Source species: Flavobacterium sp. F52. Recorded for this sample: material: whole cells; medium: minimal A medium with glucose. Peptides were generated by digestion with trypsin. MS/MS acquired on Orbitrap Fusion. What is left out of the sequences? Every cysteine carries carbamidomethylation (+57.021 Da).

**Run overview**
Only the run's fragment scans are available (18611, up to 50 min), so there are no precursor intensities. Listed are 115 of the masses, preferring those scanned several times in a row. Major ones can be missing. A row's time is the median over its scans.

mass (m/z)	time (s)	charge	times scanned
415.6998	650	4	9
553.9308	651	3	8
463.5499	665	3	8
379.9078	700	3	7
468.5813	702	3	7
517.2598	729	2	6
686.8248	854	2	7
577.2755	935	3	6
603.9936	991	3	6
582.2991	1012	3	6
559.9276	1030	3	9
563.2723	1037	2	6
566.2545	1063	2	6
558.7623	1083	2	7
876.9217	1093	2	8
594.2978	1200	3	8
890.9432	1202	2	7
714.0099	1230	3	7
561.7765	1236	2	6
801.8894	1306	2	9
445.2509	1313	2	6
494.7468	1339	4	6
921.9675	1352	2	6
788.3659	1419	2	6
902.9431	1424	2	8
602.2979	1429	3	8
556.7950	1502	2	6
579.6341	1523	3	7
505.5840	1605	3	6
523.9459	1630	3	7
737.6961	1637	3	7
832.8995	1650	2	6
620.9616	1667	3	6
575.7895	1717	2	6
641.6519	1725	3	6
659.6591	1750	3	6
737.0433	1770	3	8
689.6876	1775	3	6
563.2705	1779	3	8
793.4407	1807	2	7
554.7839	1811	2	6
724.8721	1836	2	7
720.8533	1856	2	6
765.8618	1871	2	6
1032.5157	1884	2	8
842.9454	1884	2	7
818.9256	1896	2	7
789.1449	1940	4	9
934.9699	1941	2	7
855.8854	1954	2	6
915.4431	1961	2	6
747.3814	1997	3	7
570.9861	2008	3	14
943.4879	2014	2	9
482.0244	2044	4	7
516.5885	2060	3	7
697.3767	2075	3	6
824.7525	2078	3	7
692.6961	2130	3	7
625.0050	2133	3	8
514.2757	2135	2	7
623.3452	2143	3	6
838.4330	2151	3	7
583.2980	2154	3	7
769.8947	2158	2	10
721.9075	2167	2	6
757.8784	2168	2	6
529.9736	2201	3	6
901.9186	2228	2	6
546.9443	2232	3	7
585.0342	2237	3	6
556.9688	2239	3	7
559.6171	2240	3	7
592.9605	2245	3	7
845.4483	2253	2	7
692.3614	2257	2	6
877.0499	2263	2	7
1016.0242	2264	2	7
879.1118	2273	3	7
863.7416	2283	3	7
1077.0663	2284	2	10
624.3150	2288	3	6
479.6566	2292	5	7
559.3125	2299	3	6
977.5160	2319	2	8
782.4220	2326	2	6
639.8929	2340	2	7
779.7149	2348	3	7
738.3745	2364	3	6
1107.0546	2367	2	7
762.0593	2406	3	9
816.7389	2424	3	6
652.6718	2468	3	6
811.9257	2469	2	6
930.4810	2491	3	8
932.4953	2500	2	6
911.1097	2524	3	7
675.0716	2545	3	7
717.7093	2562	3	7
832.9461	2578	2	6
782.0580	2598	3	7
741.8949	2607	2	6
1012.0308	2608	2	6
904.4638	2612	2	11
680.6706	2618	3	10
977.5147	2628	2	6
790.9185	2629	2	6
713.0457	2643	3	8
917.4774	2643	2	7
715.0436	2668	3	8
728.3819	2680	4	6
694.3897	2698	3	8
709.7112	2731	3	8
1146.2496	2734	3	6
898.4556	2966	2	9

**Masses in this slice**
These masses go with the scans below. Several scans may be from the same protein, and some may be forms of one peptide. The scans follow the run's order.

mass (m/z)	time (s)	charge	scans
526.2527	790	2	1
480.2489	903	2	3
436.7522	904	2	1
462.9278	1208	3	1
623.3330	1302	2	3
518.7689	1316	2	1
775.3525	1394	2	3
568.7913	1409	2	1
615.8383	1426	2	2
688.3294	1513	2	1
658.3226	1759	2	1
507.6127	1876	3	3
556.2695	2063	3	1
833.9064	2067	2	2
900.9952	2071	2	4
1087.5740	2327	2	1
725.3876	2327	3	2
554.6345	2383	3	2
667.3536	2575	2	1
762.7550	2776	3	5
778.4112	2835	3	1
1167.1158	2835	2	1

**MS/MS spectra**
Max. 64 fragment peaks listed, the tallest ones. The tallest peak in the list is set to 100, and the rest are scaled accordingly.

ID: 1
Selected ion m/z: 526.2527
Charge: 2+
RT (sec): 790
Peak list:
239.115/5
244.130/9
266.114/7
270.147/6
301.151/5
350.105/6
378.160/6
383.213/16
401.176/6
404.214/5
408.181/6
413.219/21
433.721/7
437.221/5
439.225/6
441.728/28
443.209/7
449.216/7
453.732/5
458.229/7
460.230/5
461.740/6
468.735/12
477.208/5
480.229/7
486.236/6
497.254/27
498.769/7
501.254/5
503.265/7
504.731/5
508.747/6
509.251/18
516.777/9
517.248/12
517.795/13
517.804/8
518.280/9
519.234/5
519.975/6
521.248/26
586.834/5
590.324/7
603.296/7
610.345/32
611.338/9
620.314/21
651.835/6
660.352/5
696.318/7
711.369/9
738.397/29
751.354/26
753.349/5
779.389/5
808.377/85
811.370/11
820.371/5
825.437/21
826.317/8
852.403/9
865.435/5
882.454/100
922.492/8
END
Fragment matches: y4 at 521.248, y5 +V at 620.314, y6 +M at 751.354, y7 +G at 808.377, y8^2 +K at 468.735, b2 +DK at 244.130, b3 +G at 301.151, y5-NH3 at 603.296, y8-NH3^2 at 460.230, prec-H2O^2 at 517.248
Top candidate: DKGMVNTMR
Confidence: 0.99
Protein: Pyruvate kinase (NU08_0745, A0A444W269, Flavobacterium anhuiense)

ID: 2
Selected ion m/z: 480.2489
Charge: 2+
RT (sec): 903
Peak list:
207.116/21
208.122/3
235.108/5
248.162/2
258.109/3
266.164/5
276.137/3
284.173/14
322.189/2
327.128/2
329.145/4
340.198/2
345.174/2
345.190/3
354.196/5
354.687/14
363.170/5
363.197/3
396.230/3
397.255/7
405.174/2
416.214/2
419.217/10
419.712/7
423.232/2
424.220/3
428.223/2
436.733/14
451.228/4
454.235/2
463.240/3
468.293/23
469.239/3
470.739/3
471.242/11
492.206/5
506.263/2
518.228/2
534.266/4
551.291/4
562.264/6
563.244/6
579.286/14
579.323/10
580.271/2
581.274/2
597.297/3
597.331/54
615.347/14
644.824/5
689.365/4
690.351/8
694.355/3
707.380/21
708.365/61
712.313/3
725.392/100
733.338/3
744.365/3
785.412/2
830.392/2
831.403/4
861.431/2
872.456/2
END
Fragment matches: y2 +HK at 284.173, y3 +L at 397.255, y4 +A at 468.293, y5 +E at 597.331, y6 +Q at 725.392, y6^2 at 363.197, y7 +F at 872.456, y7^2 at 436.733, b2 +SF at 235.108, b3 +Q at 363.170, b4 +E at 492.206, b5 +A at 563.244, y5-H2O at 579.323, y6-H2O at 707.380, y6-NH3 at 708.365, y6-H2O^2 at 354.196, y6-NH3^2 at 354.687, y7-NH3^2 at 428.223, a2 at 207.116, prec-H2O^2 at 471.242, internal QE at 258.109, internal ALH at 322.189, internal QEA at 329.145, internal FQE at 405.174, internal EALH at 451.228
Top candidate: SFQEALHK
Confidence: 0.99
Protein: Carbamoyl phosphate synthase large subunit (NU08_3249, A0A444VVM9, Flavobacterium anhuiense)

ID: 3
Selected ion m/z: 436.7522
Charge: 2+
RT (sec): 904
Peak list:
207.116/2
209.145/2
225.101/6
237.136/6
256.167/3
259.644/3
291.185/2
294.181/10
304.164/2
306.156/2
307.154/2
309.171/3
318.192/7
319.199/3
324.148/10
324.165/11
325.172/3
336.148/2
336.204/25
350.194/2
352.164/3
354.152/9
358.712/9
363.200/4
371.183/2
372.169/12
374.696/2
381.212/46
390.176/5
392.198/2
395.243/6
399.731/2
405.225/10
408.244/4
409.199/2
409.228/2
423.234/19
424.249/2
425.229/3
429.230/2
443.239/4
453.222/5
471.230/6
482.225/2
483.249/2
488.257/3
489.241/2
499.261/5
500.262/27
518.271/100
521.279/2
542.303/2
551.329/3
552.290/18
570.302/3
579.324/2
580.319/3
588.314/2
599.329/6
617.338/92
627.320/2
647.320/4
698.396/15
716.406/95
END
Fragment matches: y2 +FK at 294.181, y3 +S at 381.212, y4 +H at 518.271, y4^2 at 259.644, y5 +V at 617.338, y5^2 at 309.171, y6 +V at 716.406, y6^2 at 358.712, y7^2 +V at 408.244, b3 +GVV at 256.167, b6 +VHS at 579.324, y3-H2O at 363.200, y4-H2O at 500.262, y5-H2O at 599.329, y6-H2O at 698.396, y6-NH3^2 at 350.194, y7-NH3^2 at 399.731, a6 at 551.329, internal VH at 237.136, internal VHS-H2O at 306.156, internal VHS at 324.165, internal VVH at 336.204, internal HSF at 372.169, internal VVHS at 423.234
Top candidate: GVVVHSFK
Confidence: 0.99
Protein: Polyphosphate:nucleotide phosphotransferase, PPK2 family (SAMN02927916_3055, A0ABY0LVV4, Flavobacterium anhuiense)

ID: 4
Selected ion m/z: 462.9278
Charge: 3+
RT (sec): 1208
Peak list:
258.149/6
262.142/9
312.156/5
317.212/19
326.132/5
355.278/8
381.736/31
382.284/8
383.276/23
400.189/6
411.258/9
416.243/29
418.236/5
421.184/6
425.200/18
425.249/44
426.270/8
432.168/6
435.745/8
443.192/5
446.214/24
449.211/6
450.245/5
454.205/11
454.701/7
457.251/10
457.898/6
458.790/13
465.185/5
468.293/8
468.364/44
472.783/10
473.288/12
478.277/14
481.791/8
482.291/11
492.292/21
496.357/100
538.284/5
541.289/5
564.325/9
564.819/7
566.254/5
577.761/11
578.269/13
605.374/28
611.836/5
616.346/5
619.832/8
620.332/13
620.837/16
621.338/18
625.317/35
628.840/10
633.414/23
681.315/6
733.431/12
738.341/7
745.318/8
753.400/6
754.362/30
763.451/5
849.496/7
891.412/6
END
Fragment matches: y2 +DK at 262.142, y3 +Y at 425.200, y4 +I at 538.284, y5 +S at 625.317, y6 +E at 754.362, y7 +H at 891.412, y7^2 at 446.214, b3 +RLI at 383.276, b4 +I at 496.357, b5 +H at 633.414, b5^2 at 317.212, b6^2 +E at 381.736, b7 +S at 849.496, b7^2 at 425.249, b8^2 +I at 481.791, b10^2 +YD at 620.837, b7-H2O^2 at 416.243, b8-H2O^2 at 472.783, b8-NH3^2 at 473.288, b10-H2O^2 at 611.836, a3 at 355.278, a4 at 468.364, prec-NH3^3 at 457.251, b10^2 13C at 621.338
Top candidate: RLIIHESIYDK
Confidence: 0.99
Protein: aldehyde dehydrogenase (NAD(+)) (NU08_0803, A0A444W2D5, Flavobacterium anhuiense)

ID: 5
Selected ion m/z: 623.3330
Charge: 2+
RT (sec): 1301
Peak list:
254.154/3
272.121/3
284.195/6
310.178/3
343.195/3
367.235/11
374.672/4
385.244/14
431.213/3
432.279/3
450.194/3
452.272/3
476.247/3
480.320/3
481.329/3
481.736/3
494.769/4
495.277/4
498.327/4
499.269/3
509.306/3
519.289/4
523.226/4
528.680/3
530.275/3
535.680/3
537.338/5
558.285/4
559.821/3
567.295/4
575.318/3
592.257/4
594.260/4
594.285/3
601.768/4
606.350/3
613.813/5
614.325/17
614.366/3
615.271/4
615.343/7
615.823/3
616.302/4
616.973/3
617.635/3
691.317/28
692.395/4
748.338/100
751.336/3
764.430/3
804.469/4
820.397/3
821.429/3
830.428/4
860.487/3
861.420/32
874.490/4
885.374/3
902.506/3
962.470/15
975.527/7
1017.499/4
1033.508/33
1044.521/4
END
Fragment matches: y4 at 523.226, y5 +A at 594.260, y6 +P at 691.317, y7 +G at 748.338, y7^2 at 374.672, y8 +L at 861.420, y8^2 at 431.213, y9 +T at 962.470, y9^2 at 481.736, y10 +A at 1033.508, b3 +IVA at 284.195, b4 +T at 385.244, b5 +L at 498.327, y11-NH3^2 at 558.285, b4-H2O at 367.235, b5-H2O at 480.320, b6-H2O at 537.338, prec-H2O^2 at 614.325, internal ATLG at 343.195
Top candidate: IVATLGPACSTR
Confidence: 0.99
Protein: Pyruvate kinase (NU08_0745, A0A444W269, Flavobacterium anhuiense)

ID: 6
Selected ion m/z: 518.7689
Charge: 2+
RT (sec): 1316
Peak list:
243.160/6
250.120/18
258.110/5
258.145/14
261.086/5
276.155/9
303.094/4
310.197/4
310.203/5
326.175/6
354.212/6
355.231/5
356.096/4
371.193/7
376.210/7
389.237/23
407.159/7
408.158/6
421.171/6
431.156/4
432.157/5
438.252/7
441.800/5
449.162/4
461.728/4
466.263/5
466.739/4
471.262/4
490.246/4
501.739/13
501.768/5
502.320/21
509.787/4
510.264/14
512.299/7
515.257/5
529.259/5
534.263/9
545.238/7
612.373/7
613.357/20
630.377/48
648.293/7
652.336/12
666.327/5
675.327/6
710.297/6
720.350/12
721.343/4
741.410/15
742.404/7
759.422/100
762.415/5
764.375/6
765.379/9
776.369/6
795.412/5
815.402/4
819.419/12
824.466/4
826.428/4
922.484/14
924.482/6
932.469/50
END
Fragment matches: y2 +EK at 276.155, y3 +I at 389.237, y4 +I at 502.320, y5 +Q at 630.377, y6 +E at 759.422, y7 +Y at 922.484, b3 +NYE at 407.159, b5 +QI at 648.293, y2-H2O at 258.145, y5-H2O at 612.373, y5-NH3 at 613.357, y6-H2O at 741.410, y6-NH3 at 742.404, b2-NH3 at 261.086, a2 at 250.120, internal EQ at 258.110, internal QII at 355.231, internal EQI at 371.193, internal YEQ at 421.171
Top candidate: NYEQIIEK
Confidence: 0.99
Protein: Carbamoyl phosphate synthase large subunit (NU08_3249, A0A444VVM9, Flavobacterium anhuiense)

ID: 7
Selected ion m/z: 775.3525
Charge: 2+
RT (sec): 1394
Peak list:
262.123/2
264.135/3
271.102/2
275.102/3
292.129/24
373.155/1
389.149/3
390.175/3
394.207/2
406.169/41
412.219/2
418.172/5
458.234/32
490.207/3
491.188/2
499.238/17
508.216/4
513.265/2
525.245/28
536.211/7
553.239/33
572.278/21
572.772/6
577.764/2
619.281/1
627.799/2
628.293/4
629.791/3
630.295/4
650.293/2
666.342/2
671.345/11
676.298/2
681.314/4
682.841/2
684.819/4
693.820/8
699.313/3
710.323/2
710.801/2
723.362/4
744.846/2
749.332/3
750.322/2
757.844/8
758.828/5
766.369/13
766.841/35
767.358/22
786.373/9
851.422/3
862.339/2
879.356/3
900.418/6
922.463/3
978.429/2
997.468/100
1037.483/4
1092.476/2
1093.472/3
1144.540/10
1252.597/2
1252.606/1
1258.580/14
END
Fragment matches: y4 at 458.234, y5 +N at 572.278, y6 +V at 671.345, y7 +D at 786.373, y8 +N at 900.418, y9 +P at 997.468, y9^2 at 499.238, y10 +F at 1144.540, y10^2 at 572.772, y11 +N at 1258.580, y11^2 at 629.791, y12^2 +Q at 693.820, b2 +YQ at 292.129, b3 +N at 406.169, b4 +F at 553.239, b5 +P at 650.293, b7 +ND at 879.356, b8 +V at 978.429, b9 +N at 1092.476, y12-H2O^2 at 684.819, b2-NH3 at 275.102, b3-NH3 at 389.149, b4-NH3 at 536.211, b7-NH3 at 862.339, a2 at 264.135, a4 at 525.245, prec-NH3^2 at 766.841, internal QNF at 390.175, y11^2 13C at 630.295, b9 13C at 1093.472
Top candidate: YQNFPNDVNPGER
Confidence: 0.99
Protein: Pyruvate kinase (NU08_0745, A0A444W269, Flavobacterium anhuiense)

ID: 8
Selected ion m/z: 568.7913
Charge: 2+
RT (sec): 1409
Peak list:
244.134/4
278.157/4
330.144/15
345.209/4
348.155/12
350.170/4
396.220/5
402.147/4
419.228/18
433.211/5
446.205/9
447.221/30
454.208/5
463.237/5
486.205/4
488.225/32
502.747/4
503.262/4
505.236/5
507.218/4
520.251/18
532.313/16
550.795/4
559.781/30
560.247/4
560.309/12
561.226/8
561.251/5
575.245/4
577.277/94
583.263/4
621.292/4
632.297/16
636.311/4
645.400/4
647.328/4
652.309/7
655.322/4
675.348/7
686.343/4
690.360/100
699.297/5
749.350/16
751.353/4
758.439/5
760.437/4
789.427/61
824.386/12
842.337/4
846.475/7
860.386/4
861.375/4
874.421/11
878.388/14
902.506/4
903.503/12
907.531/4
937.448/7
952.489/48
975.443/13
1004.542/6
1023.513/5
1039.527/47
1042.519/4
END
Fragment matches: y2 +MK at 278.157, y4 +QG at 463.237, y5 +G at 520.251, y6 +G at 577.277, y7 +L at 690.360, y8 +V at 789.427, y9 +Y at 952.489, y10 +S at 1039.527, b3 +PSY at 348.155, b4 +V at 447.221, b5 +L at 560.309, y4-NH3 at 446.205, y6-NH3 at 560.247, b3-H2O at 330.144, a4 at 419.228, a5 at 532.313, prec-H2O^2 at 559.781, internal SYV at 350.170
Top candidate: PSYVLGGQGMK
Confidence: 0.99
Protein: Carbamoyl phosphate synthase large subunit (NU08_3249, A0A444VVM9, Flavobacterium anhuiense)

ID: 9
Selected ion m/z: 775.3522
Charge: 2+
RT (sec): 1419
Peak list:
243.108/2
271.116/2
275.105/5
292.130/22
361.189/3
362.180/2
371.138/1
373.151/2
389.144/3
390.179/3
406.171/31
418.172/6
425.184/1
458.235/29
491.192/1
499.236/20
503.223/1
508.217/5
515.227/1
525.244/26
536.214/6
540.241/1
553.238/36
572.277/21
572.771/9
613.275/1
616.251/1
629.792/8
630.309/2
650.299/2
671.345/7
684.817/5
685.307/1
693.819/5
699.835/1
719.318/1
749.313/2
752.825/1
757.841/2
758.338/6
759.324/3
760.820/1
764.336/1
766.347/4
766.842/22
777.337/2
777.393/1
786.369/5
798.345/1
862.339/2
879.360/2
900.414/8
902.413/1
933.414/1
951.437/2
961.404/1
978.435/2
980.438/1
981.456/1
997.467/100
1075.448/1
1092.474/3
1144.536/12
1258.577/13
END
Same precursor as scan 7 and at about the same time. The peaks in common include scan 7's y8, y9, y9^2, y10, y10^2, y11, y11^2 and y12^2.
Fragment matches: y4 at 458.235, y5 +N at 572.277, y6 +V at 671.345, y7 +D at 786.369, y8 +N at 900.414, y9 +P at 997.467, y9^2 at 499.236, y10 +F at 1144.536, y10^2 at 572.771, y11 +N at 1258.577, y11^2 at 629.792, y12^2 +Q at 693.819, b2 +YQ at 292.130, b3 +N at 406.171, b4 +F at 553.238, b6 +PN at 764.336, b7 +D at 879.360, b8 +V at 978.435, b9 +N at 1092.474, y9-NH3 at 980.438, y12-H2O^2 at 684.817, y12-NH3^2 at 685.307, b2-NH3 at 275.105, b3-NH3 at 389.144, b4-NH3 at 536.214, b7-NH3 at 862.339, b8-NH3 at 961.404, b9-NH3 at 1075.448, a4 at 525.244, prec-H2O^2 at 766.347, prec-NH3^2 at 766.842, internal QN at 243.108, internal QNF at 390.179, internal PNDVN at 540.241
Top candidate: YQNFPNDVNPGER
Confidence: 0.99
Protein: Pyruvate kinase (NU08_0745, A0A444W269, Flavobacterium anhuiense)

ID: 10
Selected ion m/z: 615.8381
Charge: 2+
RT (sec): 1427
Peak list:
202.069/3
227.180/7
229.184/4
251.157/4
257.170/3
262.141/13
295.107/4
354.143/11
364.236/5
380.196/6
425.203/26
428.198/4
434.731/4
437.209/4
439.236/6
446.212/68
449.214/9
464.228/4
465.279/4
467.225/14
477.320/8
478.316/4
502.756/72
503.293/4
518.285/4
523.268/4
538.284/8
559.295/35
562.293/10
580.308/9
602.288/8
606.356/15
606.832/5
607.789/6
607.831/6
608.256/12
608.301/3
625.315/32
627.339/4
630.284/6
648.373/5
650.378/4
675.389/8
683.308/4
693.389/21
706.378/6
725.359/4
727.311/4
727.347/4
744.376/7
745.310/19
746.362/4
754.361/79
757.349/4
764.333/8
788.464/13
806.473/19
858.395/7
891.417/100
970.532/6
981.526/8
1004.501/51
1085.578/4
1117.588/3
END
Compared with scan 4, this peptide measures about 156.10 Da lighter. The peaks in common include that scan's y2, y3, y4, y5, y6, y7 and y7^2. Moved by the same mass: that scan's b5 to 477.320 (b4 here), b7 to 693.389 (b6 here).
Fragment matches: y2 +DK at 262.141, y3 +Y at 425.203, y4 +I at 538.284, y5 +S at 625.315, y6 +E at 754.361, y7 +H at 891.417, y7^2 at 446.212, y8 +I at 1004.501, y8^2 at 502.756, y9 +I at 1117.588, y9^2 at 559.295, b4 at 477.320, b5 +E at 606.356, b6 +S at 693.389, b7 +I at 806.473, y7-H2O^2 at 437.209, b6-H2O at 675.389, b7-H2O at 788.464, prec-H2O^2 at 606.832, internal HES at 354.143, internal IHES at 467.225
Top candidate: LIIHESIYDK
Confidence: 0.99
Protein: aldehyde dehydrogenase (NAD(+)) (NU08_0803, A0A444W2D5, Flavobacterium anhuiense)

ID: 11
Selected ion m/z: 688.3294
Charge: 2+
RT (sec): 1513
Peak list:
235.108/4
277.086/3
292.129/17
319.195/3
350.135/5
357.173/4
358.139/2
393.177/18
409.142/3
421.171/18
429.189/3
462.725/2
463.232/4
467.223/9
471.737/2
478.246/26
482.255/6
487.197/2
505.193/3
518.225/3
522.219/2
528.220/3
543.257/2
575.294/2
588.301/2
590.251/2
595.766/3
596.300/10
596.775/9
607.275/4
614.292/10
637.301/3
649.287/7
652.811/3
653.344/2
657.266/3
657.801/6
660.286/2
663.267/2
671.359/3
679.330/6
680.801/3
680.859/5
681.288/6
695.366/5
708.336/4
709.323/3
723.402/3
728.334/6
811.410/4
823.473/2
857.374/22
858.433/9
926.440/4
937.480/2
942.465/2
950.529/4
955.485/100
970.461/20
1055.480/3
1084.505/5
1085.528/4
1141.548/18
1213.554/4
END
Fragment matches: y3 +ATK at 319.195, y4 +Y at 482.255, y5 +N at 596.300, y6 +V at 695.366, y7 +Y at 858.433, y8 +P at 955.485, y8^2 at 478.246, y10 +GE at 1141.548, y11^2 +Y at 652.811, b2 +AY at 235.108, b3 +G at 292.129, b4 +E at 421.171, b5 +P at 518.225, b6 +Y at 681.288, y8-H2O at 937.480, b6-H2O at 663.267, a4 at 393.177, prec-H2O^2 at 679.330, internal YGE at 350.135, internal PYVNYA at 708.336
Top candidate: AYGEPYVNYATK
Confidence: 0.99
Protein: Carbamoyl phosphate synthase large subunit (NU08_3249, A0A444VVM9, Flavobacterium anhuiense)

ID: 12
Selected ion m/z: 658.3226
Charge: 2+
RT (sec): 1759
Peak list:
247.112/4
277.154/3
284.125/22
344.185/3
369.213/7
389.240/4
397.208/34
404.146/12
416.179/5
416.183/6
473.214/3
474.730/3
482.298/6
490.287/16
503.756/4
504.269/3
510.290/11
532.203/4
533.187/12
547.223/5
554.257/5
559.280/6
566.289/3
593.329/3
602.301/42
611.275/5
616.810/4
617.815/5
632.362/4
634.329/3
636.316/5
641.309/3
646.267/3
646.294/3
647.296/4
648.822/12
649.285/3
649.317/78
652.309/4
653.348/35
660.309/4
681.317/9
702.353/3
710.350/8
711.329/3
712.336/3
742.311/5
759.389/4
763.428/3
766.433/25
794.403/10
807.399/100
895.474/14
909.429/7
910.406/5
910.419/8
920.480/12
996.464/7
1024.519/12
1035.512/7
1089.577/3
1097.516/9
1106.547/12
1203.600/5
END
Fragment matches: y3 +LEK at 389.240, y4 +T at 490.287, y5 +Y at 653.348, y6 +L at 766.433, y7 +E at 895.474, y8 +E at 1024.519, y8-H2O^2 at 503.756, b3-NH3 at 404.146, b4-H2O at 532.203, b4-NH3 at 533.187, b5-NH3 at 646.267, prec-H2O^2 at 649.317
Top candidate: QYEELYTLEK
Confidence: 0.99
Protein: Carbamoyl phosphate synthase large subunit (NU08_3249, A0A444VVM9, Flavobacterium anhuiense)

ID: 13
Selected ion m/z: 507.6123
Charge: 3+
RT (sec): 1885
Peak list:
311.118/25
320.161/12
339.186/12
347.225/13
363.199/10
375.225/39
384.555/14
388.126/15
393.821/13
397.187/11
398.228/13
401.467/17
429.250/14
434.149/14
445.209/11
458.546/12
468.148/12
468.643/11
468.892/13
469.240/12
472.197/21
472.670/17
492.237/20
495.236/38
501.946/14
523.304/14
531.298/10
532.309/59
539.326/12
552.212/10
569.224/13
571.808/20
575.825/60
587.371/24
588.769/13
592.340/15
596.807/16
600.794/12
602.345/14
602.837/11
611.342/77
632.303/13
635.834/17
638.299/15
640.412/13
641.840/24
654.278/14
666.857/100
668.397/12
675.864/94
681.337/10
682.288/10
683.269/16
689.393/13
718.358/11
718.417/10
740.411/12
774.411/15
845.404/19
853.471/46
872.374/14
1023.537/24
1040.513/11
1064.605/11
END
Fragment matches: y3 +IDK at 375.225, y5 +VL at 587.371, y7 +HE at 853.471, y9^2 +PI at 532.309, y10^2 +S at 575.825, y11^2 +A at 611.342, y12^2 +E at 675.864, y9-H2O^2 at 523.304, y12-H2O^2 at 666.857, internal PIHEVL at 689.393
Top candidate: GLEASPIHEVLIDK
Confidence: 0.99
Protein: Carbamoyl phosphate synthase large subunit (NU08_3249, A0A444VVM9, Flavobacterium anhuiense)

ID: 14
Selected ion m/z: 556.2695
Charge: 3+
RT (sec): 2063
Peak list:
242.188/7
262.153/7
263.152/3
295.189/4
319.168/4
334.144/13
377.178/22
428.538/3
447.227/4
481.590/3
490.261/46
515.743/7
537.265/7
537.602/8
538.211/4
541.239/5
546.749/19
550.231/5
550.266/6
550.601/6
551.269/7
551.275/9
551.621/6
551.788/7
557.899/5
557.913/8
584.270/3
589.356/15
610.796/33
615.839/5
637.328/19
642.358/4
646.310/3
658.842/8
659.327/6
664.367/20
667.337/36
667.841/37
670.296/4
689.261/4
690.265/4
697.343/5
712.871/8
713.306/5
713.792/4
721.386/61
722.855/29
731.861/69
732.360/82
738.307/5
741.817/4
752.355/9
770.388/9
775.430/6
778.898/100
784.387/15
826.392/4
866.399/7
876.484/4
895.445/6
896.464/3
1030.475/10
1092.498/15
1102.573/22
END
Fragment matches: y2 +SR at 262.153, y3 +D at 377.178, y4 +L at 490.261, y5 +F at 637.328, y5^2 at 319.168, y6 +D at 752.355, y7 +N at 866.399, y9 +PE at 1092.498, y9^2 at 546.749, y10^2 +K at 610.796, y11^2 +L at 667.337, y12^2 +E at 731.861, y13^3 +F at 537.265, b3 +GFE at 334.144, b4 +L at 447.227, b9 at 1030.475, b9^2 at 515.743, y12-H2O^2 at 722.855, b7-NH3 at 784.387, prec-H2O^3 at 550.266, prec-NH3^3 at 550.601, internal LK at 242.188, y13^3 13C at 537.602, y11^2 13C at 667.841, y12^2 13C at 732.360
Top candidate: GFELKPENDFLDSR
Confidence: 0.99
Protein: Homogentisate 1,2-dioxygenase (SAMN02927916_1140, A0ABY0LDB6, Flavobacterium anhuiense)

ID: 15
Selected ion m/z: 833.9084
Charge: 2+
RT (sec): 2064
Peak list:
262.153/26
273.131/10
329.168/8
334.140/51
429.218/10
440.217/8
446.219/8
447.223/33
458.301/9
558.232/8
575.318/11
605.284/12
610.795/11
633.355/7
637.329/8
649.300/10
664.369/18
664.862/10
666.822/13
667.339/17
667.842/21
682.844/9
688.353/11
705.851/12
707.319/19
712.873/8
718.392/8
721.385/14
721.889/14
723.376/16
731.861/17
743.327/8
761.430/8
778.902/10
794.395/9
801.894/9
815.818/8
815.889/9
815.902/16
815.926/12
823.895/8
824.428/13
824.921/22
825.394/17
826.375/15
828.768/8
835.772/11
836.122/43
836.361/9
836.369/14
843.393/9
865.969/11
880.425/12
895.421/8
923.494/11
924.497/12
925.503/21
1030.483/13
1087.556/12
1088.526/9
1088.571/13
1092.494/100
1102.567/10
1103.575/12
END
The same neutral mass as scan 14, at another charge and at about the same time. Shared peaks include that scan's b4, b9, y2, y5, y9, y10^2, y11^2 and y12^2.
Fragment matches: y2 +SR at 262.153, y5 +FLD at 637.329, y9 at 1092.494, y10^2 +K at 610.795, y11^2 +L at 667.339, y12^2 +E at 731.861, b3 +GFE at 334.140, b4 +L at 447.223, b5 +K at 575.318, b9 at 1030.483, prec-NH3^2 at 825.394, y11^2 13C at 667.842
Top candidate: GFELKPENDFLDSR
Confidence: 0.90
Protein: Homogentisate 1,2-dioxygenase (SAMN02927916_1140, A0ABY0LDB6, Flavobacterium anhuiense)

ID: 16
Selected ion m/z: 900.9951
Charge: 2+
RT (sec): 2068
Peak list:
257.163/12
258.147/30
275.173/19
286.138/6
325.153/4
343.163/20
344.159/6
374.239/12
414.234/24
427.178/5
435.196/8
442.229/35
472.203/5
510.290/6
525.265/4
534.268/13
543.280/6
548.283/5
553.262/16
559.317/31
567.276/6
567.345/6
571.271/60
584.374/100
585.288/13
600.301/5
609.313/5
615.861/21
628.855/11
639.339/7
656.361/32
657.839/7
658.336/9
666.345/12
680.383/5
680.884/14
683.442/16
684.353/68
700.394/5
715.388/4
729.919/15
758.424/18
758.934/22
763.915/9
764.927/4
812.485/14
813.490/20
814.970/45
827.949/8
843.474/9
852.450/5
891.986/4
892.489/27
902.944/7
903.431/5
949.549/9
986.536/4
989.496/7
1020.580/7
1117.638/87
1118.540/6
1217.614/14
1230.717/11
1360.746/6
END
Fragment matches: y2 +QK at 275.173, y3 +V at 374.239, y5 +PL at 584.374, y6 +V at 683.442, y7 +E at 812.485, y8 +H at 949.549, y9 +A at 1020.580, y10 +P at 1117.638, y10^2 at 559.317, y11 +L at 1230.717, y11^2 at 615.861, y12^2 +E at 680.383, y13^2 +V at 729.919, y14^2 +G at 758.424, y15^2 +L at 814.970, b3 +GDL at 286.138, b4 +G at 343.163, b5 +V at 442.229, b6 +E at 571.271, b7 +L at 684.353, b9 +PA at 852.450, b10 +H at 989.496, b11 +E at 1118.540, b12 +V at 1217.614, b12^2 at 609.313, b13^2 +P at 657.839, b15^2 +LV at 763.915, b16^2 +Q at 827.949, y5-NH3 at 567.345, b4-H2O at 325.153, b6-H2O at 553.262, b7-H2O at 666.345, b12-H2O^2 at 600.301, a3 at 258.147, a5 at 414.234, a6 at 543.280, a7 at 656.361, prec-H2O^2 at 891.986, prec-NH3^2 at 892.489, internal PAHE at 435.196, internal PAHEV at 534.268, b13^2 13C at 658.336
Top candidate: GDLGVELPAHEVPLVQK
Confidence: 0.99
Protein: Pyruvate kinase (NU08_0745, A0A444W269, Flavobacterium anhuiense)

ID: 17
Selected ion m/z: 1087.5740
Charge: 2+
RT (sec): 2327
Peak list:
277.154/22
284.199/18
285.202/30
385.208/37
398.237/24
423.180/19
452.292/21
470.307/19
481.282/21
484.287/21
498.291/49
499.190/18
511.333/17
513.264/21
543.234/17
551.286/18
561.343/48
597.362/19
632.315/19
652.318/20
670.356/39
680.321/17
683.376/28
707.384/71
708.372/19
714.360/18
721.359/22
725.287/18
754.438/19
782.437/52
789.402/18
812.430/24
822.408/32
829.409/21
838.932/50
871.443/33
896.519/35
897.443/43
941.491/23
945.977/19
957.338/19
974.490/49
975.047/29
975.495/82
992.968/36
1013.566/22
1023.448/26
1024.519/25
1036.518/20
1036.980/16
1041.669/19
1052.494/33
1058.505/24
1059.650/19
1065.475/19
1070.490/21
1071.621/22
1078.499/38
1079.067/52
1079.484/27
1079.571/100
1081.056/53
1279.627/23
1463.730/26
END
Fragment matches: y4 at 551.286, y5 +R at 707.384, y6 +D at 822.408, y8 +TE at 1052.494, y10 +NI at 1279.627, y12 +AI at 1463.730, y13^2 +N at 789.402, y14^2 +V at 838.932, y16^2 +VD at 945.977, y17^2 +G at 974.490, b3 +LIG at 284.199, b5 +VD at 498.291, b6 +V at 597.362, b8 +NA at 782.437, b15^2 at 812.430, y2-NH3 at 277.154, prec-NH3^2 at 1079.067, internal IGVD at 385.208, internal VNAI at 398.237, prec-NH3^2 13C at 1079.571
Top candidate: LIGVDVNAINITEDREQFK
Confidence: 0.99
Protein: Carbamoyl phosphate synthase large subunit (NU08_3249, A0A444VVM9, Flavobacterium anhuiense)

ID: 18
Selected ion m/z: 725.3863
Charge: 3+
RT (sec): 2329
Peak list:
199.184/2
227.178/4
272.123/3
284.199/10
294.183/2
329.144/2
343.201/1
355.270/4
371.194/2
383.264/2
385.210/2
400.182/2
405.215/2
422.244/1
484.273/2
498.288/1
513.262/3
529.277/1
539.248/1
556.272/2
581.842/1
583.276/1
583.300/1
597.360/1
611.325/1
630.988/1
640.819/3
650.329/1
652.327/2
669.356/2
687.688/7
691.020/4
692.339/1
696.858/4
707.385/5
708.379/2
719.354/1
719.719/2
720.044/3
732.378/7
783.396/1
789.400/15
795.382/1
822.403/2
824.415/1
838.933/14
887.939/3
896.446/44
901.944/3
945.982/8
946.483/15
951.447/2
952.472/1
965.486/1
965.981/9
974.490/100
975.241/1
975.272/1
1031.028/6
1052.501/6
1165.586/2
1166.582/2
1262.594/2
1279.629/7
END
Same neutral mass as scan 17, at another charge and at about the same time. The peaks in common include scan 17's y5, y6, y8, y10, y13^2, y14^2, y16^2 and y17^2.
Fragment matches: y2 +FK at 294.183, y3 +Q at 422.244, y5 +RE at 707.385, y6 +D at 822.403, y7 +E at 951.447, y8 +T at 1052.501, y9 +I at 1165.586, y9^2 at 583.300, y10 +N at 1279.629, y11^2 +I at 696.858, y12^2 +A at 732.378, y13^2 +N at 789.400, y14^2 +V at 838.933, y15^2 +D at 896.446, y16^2 +V at 945.982, y16^3 at 630.988, y17^2 +G at 974.490, y18^2 +I at 1031.028, y18^3 at 687.688, b2 +LI at 227.178, b3 +G at 284.199, b4 +V at 383.264, b5 +D at 498.288, b6 +V at 597.360, y3-NH3 at 405.215, y10-NH3 at 1262.594, y15-NH3^2 at 887.939, y17-H2O^2 at 965.486, y17-NH3^2 at 965.981, a2 at 199.184, a4 at 355.270, prec-NH3^3 at 719.719, internal GVD at 272.123, internal DVN at 329.144, internal GVDV at 371.194, internal IGVD at 385.210, internal DVNA at 400.182, y16^2 13C at 946.483, y9 13C at 1166.582
Top candidate: LIGVDVNAINITEDREQFK
Confidence: 0.99
Protein: Carbamoyl phosphate synthase large subunit (NU08_3249, A0A444VVM9, Flavobacterium anhuiense)

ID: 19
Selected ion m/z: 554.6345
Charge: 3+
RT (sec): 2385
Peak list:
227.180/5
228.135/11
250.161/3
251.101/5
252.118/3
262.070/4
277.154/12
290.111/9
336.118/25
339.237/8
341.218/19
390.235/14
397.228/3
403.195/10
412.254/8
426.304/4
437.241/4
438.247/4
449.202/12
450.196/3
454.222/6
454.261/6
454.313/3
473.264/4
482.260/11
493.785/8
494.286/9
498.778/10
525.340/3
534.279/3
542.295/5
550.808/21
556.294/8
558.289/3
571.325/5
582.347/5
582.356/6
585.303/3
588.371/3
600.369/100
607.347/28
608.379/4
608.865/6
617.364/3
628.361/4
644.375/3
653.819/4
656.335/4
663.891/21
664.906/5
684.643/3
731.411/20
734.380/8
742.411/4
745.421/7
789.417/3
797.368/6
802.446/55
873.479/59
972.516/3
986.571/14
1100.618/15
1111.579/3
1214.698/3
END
Fragment matches: y3 +KDK at 390.235, y5 +PI at 600.369, y6 +M at 731.411, y7 +A at 802.446, y8 +A at 873.479, y8^2 at 437.241, y9 +L at 986.571, y9^2 at 493.785, y10 +N at 1100.618, y10^2 at 550.808, y11^2 +I at 607.347, y12^2 +L at 663.891, y13^2 +Y at 745.421, b3 +GDY at 336.118, b4 +L at 449.202, b7 +INL at 789.417, y5-H2O at 582.356, y10-NH3^2 at 542.295, internal IN at 228.135, internal YL at 277.154, internal PIK at 339.237, internal LIN at 341.218, internal INLA at 412.254, internal PIKD at 454.261, y9^2 13C at 494.286
Top candidate: GDYLINLAAMPIKDK
Confidence: 0.99
Protein: Pyruvate kinase (NU08_0745, A0A444W269, Flavobacterium anhuiense)

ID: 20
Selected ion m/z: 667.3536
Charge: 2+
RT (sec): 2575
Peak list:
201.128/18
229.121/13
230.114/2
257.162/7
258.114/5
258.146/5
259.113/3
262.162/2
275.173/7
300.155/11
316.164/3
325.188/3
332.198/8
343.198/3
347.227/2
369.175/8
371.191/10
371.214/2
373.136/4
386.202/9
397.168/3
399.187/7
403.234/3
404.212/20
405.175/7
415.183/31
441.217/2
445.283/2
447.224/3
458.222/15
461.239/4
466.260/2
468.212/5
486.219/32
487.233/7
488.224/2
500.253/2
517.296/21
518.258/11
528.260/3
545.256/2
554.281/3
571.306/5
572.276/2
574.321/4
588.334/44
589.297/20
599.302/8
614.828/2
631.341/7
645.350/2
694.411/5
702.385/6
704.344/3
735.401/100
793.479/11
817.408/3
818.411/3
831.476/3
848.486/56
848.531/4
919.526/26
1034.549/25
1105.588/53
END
Fragment matches: y2 +QK at 275.173, y3 +E at 404.212, y4 +I at 517.296, y5 +A at 588.334, y6 +F at 735.401, y7 +I at 848.486, y8 +A at 919.526, y9 +D at 1034.549, y10 +A at 1105.588, b2 +DI at 229.121, b3 +A at 300.155, b4 +D at 415.183, b5 +A at 486.219, b6 +I at 599.302, b8 +FA at 817.408, y2-H2O at 257.162, y2-NH3 at 258.146, y3-H2O at 386.202, y5-NH3 at 571.306, b4-H2O at 397.168, b5-H2O at 468.212, a5 at 458.222, internal AIF at 332.198, internal IEQ at 371.191, internal AIFA at 403.234, internal IFAI at 445.283, internal DAIF at 447.224, internal FAIE at 461.239, b8 13C at 818.411
Top candidate: DIADAIFAIEQK
Confidence: 0.99
Protein: Pyruvate kinase (NU08_0745, A0A444W269, Flavobacterium anhuiense)

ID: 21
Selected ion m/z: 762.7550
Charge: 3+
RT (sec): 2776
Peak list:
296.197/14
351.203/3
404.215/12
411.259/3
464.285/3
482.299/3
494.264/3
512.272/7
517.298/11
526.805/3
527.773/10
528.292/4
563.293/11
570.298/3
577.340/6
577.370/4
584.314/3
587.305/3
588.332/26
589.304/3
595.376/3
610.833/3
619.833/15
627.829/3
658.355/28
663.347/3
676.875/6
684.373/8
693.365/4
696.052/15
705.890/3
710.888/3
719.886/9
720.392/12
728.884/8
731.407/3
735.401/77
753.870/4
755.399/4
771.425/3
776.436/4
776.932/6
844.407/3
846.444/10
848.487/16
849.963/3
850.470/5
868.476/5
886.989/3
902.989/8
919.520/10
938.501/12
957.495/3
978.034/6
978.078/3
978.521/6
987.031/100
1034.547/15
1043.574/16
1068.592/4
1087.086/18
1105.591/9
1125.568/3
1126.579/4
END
Against scan 20, this peptide measures about 952.55 Da heavier. Shared peaks include scan 20's y3, y4, y5, y6, y7, y8, y9 and y10.
Fragment matches: y3 +EQK at 404.215, y4 +I at 517.298, y5 +A at 588.332, y6 +F at 735.401, y7 +I at 848.487, y8 +A at 919.520, y9 +D at 1034.547, y10 +A at 1105.591, y13^2 +KDI at 731.407, y15^2 +TE at 846.444, y16^2 +L at 902.989, y17^2 +A at 938.501, y18^2 +P at 987.031, y19^2 +L at 1043.574, y19^3 at 696.052, y20^2 +S at 1087.086, b4 at 411.259, b5 +A at 482.299, b6 +L at 595.376, b10 at 1068.592, b13^2 +IAD at 684.373, b14^2 +A at 719.886, b15^2 +I at 776.436, b16^2 +F at 849.963, y12-H2O^2 at 658.355, y18-H2O^2 at 978.034, y18-NH3^2 at 978.521, b3-H2O at 296.197, b5-H2O at 464.285, b6-H2O at 577.370, b14-H2O^2 at 710.888, internal PALTE at 512.272, b14^2 13C at 720.392, b15^2 13C at 776.932, b16^2 13C at 850.470
Top candidate: ISLPALTEKDIADAIFAIEQK
Confidence: 0.99
Protein: Pyruvate kinase (NU08_0745, A0A444W269, Flavobacterium anhuiense)

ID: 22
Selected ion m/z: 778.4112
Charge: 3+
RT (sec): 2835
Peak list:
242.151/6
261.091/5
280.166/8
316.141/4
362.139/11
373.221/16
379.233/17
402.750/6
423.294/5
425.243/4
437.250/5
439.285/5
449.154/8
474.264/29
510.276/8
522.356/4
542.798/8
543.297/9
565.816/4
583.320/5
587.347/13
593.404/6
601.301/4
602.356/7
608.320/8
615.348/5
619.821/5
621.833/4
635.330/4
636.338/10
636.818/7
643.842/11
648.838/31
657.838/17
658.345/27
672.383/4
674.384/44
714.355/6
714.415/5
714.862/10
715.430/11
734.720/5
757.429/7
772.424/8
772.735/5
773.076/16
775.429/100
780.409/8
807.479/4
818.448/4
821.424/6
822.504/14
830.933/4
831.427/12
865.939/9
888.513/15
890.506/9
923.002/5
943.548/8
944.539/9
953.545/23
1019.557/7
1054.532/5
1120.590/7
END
Fragment matches: y3 +PTR at 373.221, y4 +T at 474.264, y5 +L at 587.347, y6 +S at 674.384, y7 +T at 775.429, y8 +I at 888.513, y9 +M at 1019.557, y9^2 at 510.276, y10 +T at 1120.590, b4 at 423.294, b5 +V at 522.356, b6 +A at 593.404, b8 +TQ at 822.504, b9 +M at 953.545, y7-H2O at 757.429, prec-H2O^3 at 772.424, prec-NH3^3 at 772.735, internal ME at 261.091, internal MET at 362.139
Top candidate: IPVIVATQMMETMITSLTPTR
Confidence: 0.99
Protein: Pyruvate kinase (NU08_0745, A0A444W269, Flavobacterium anhuiense)

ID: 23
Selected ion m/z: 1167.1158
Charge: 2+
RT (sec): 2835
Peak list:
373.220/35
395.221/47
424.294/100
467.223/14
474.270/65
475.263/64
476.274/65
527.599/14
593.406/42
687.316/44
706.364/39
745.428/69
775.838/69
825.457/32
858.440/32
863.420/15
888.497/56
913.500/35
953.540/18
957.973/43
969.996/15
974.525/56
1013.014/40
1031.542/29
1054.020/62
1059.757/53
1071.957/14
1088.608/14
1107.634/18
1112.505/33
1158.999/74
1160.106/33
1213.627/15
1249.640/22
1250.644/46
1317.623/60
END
Same neutral mass as scan 22, at another charge and at about the same time. The peaks in common include scan 22's b6, b9, y3, y4 and y8.
Fragment matches: y3 +PTR at 373.220, y4 +T at 474.270, y8 at 888.497, y11 +ETM at 1249.640, b6 at 593.406, b9 +TQM at 953.540, b11 +ME at 1213.627
Top candidate: IPVIVATQMMETMITSLTPTR
Confidence: 0.90
Protein: Pyruvate kinase (NU08_0745, A0A444W269, Flavobacterium anhuiense)

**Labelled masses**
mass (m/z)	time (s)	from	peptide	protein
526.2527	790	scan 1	DKGMVNTMR	Pyruvate kinase (A0A444W269)
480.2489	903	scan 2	SFQEALHK	Carbamoyl phosphate synthase large subunit (A0A444VVM9)
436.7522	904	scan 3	GVVVHSFK	Polyphosphate:nucleotide phosphotransferase, PPK2 family (A0ABY0LVV4)
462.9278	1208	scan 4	RLIIHESIYDK	aldehyde dehydrogenase (NAD(+)) (A0A444W2D5)
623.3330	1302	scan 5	IVATLGPACSTR	Pyruvate kinase (A0A444W269)
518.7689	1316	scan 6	NYEQIIEK	Carbamoyl phosphate synthase large subunit (A0A444VVM9)
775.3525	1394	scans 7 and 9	YQNFPNDVNPGER	Pyruvate kinase (A0A444W269)
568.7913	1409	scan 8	PSYVLGGQGMK	Carbamoyl phosphate synthase large subunit (A0A444VVM9)
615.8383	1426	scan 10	LIIHESIYDK	aldehyde dehydrogenase (NAD(+)) (A0A444W2D5)
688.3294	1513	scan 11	AYGEPYVNYATK	Carbamoyl phosphate synthase large subunit (A0A444VVM9)
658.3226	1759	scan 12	QYEELYTLEK	Carbamoyl phosphate synthase large subunit (A0A444VVM9)
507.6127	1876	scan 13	GLEASPIHEVLIDK	Carbamoyl phosphate synthase large subunit (A0A444VVM9)
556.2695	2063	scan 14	GFELKPENDFLDSR	Homogentisate 1,2-dioxygenase (A0ABY0LDB6)
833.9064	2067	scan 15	GFELKPENDFLDSR	Homogentisate 1,2-dioxygenase (A0ABY0LDB6)
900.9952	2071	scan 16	GDLGVELPAHEVPLVQK	Pyruvate kinase (A0A444W269)
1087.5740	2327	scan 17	LIGVDVNAINITEDREQFK	Carbamoyl phosphate synthase large subunit (A0A444VVM9)
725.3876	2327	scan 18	LIGVDVNAINITEDREQFK	Carbamoyl phosphate synthase large subunit (A0A444VVM9)
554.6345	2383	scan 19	GDYLINLAAMPIKDK	Pyruvate kinase (A0A444W269)
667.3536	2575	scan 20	DIADAIFAIEQK	Pyruvate kinase (A0A444W269)
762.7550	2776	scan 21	ISLPALTEKDIADAIFAIEQK	Pyruvate kinase (A0A444W269)
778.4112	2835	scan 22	IPVIVATQMMETMITSLTPTR	Pyruvate kinase (A0A444W269)
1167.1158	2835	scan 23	IPVIVATQMMETMITSLTPTR	Pyruvate kinase (A0A444W269)

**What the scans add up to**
- Scans 1, 5, 7, 9, 16, 19, 20, 21, 22 and 23: 8 peptides of Pyruvate kinase (NU08_0745, A0A444W269, Flavobacterium anhuiense). These scans cover residues 9-20, 111-123, 167-187, 247-263, 274-294 and 451-472 of its 477 residues.
- Scans 2, 6, 8, 11, 12, 13, 17 and 18: 7 peptides of Carbamoyl phosphate synthase large subunit (NU08_3249, A0A444VVM9, Flavobacterium anhuiense). These scans cover residues 116-134, 196-209, 391-398, 419-426, 464-473, 725-735 and 866-877 of its 951 residues.
- Scans 4 and 10: 2 peptides of aldehyde dehydrogenase (NAD(+)) (NU08_0803, A0A444W2D5, Flavobacterium anhuiense). These scans cover residues 308-318 of its 517 residues.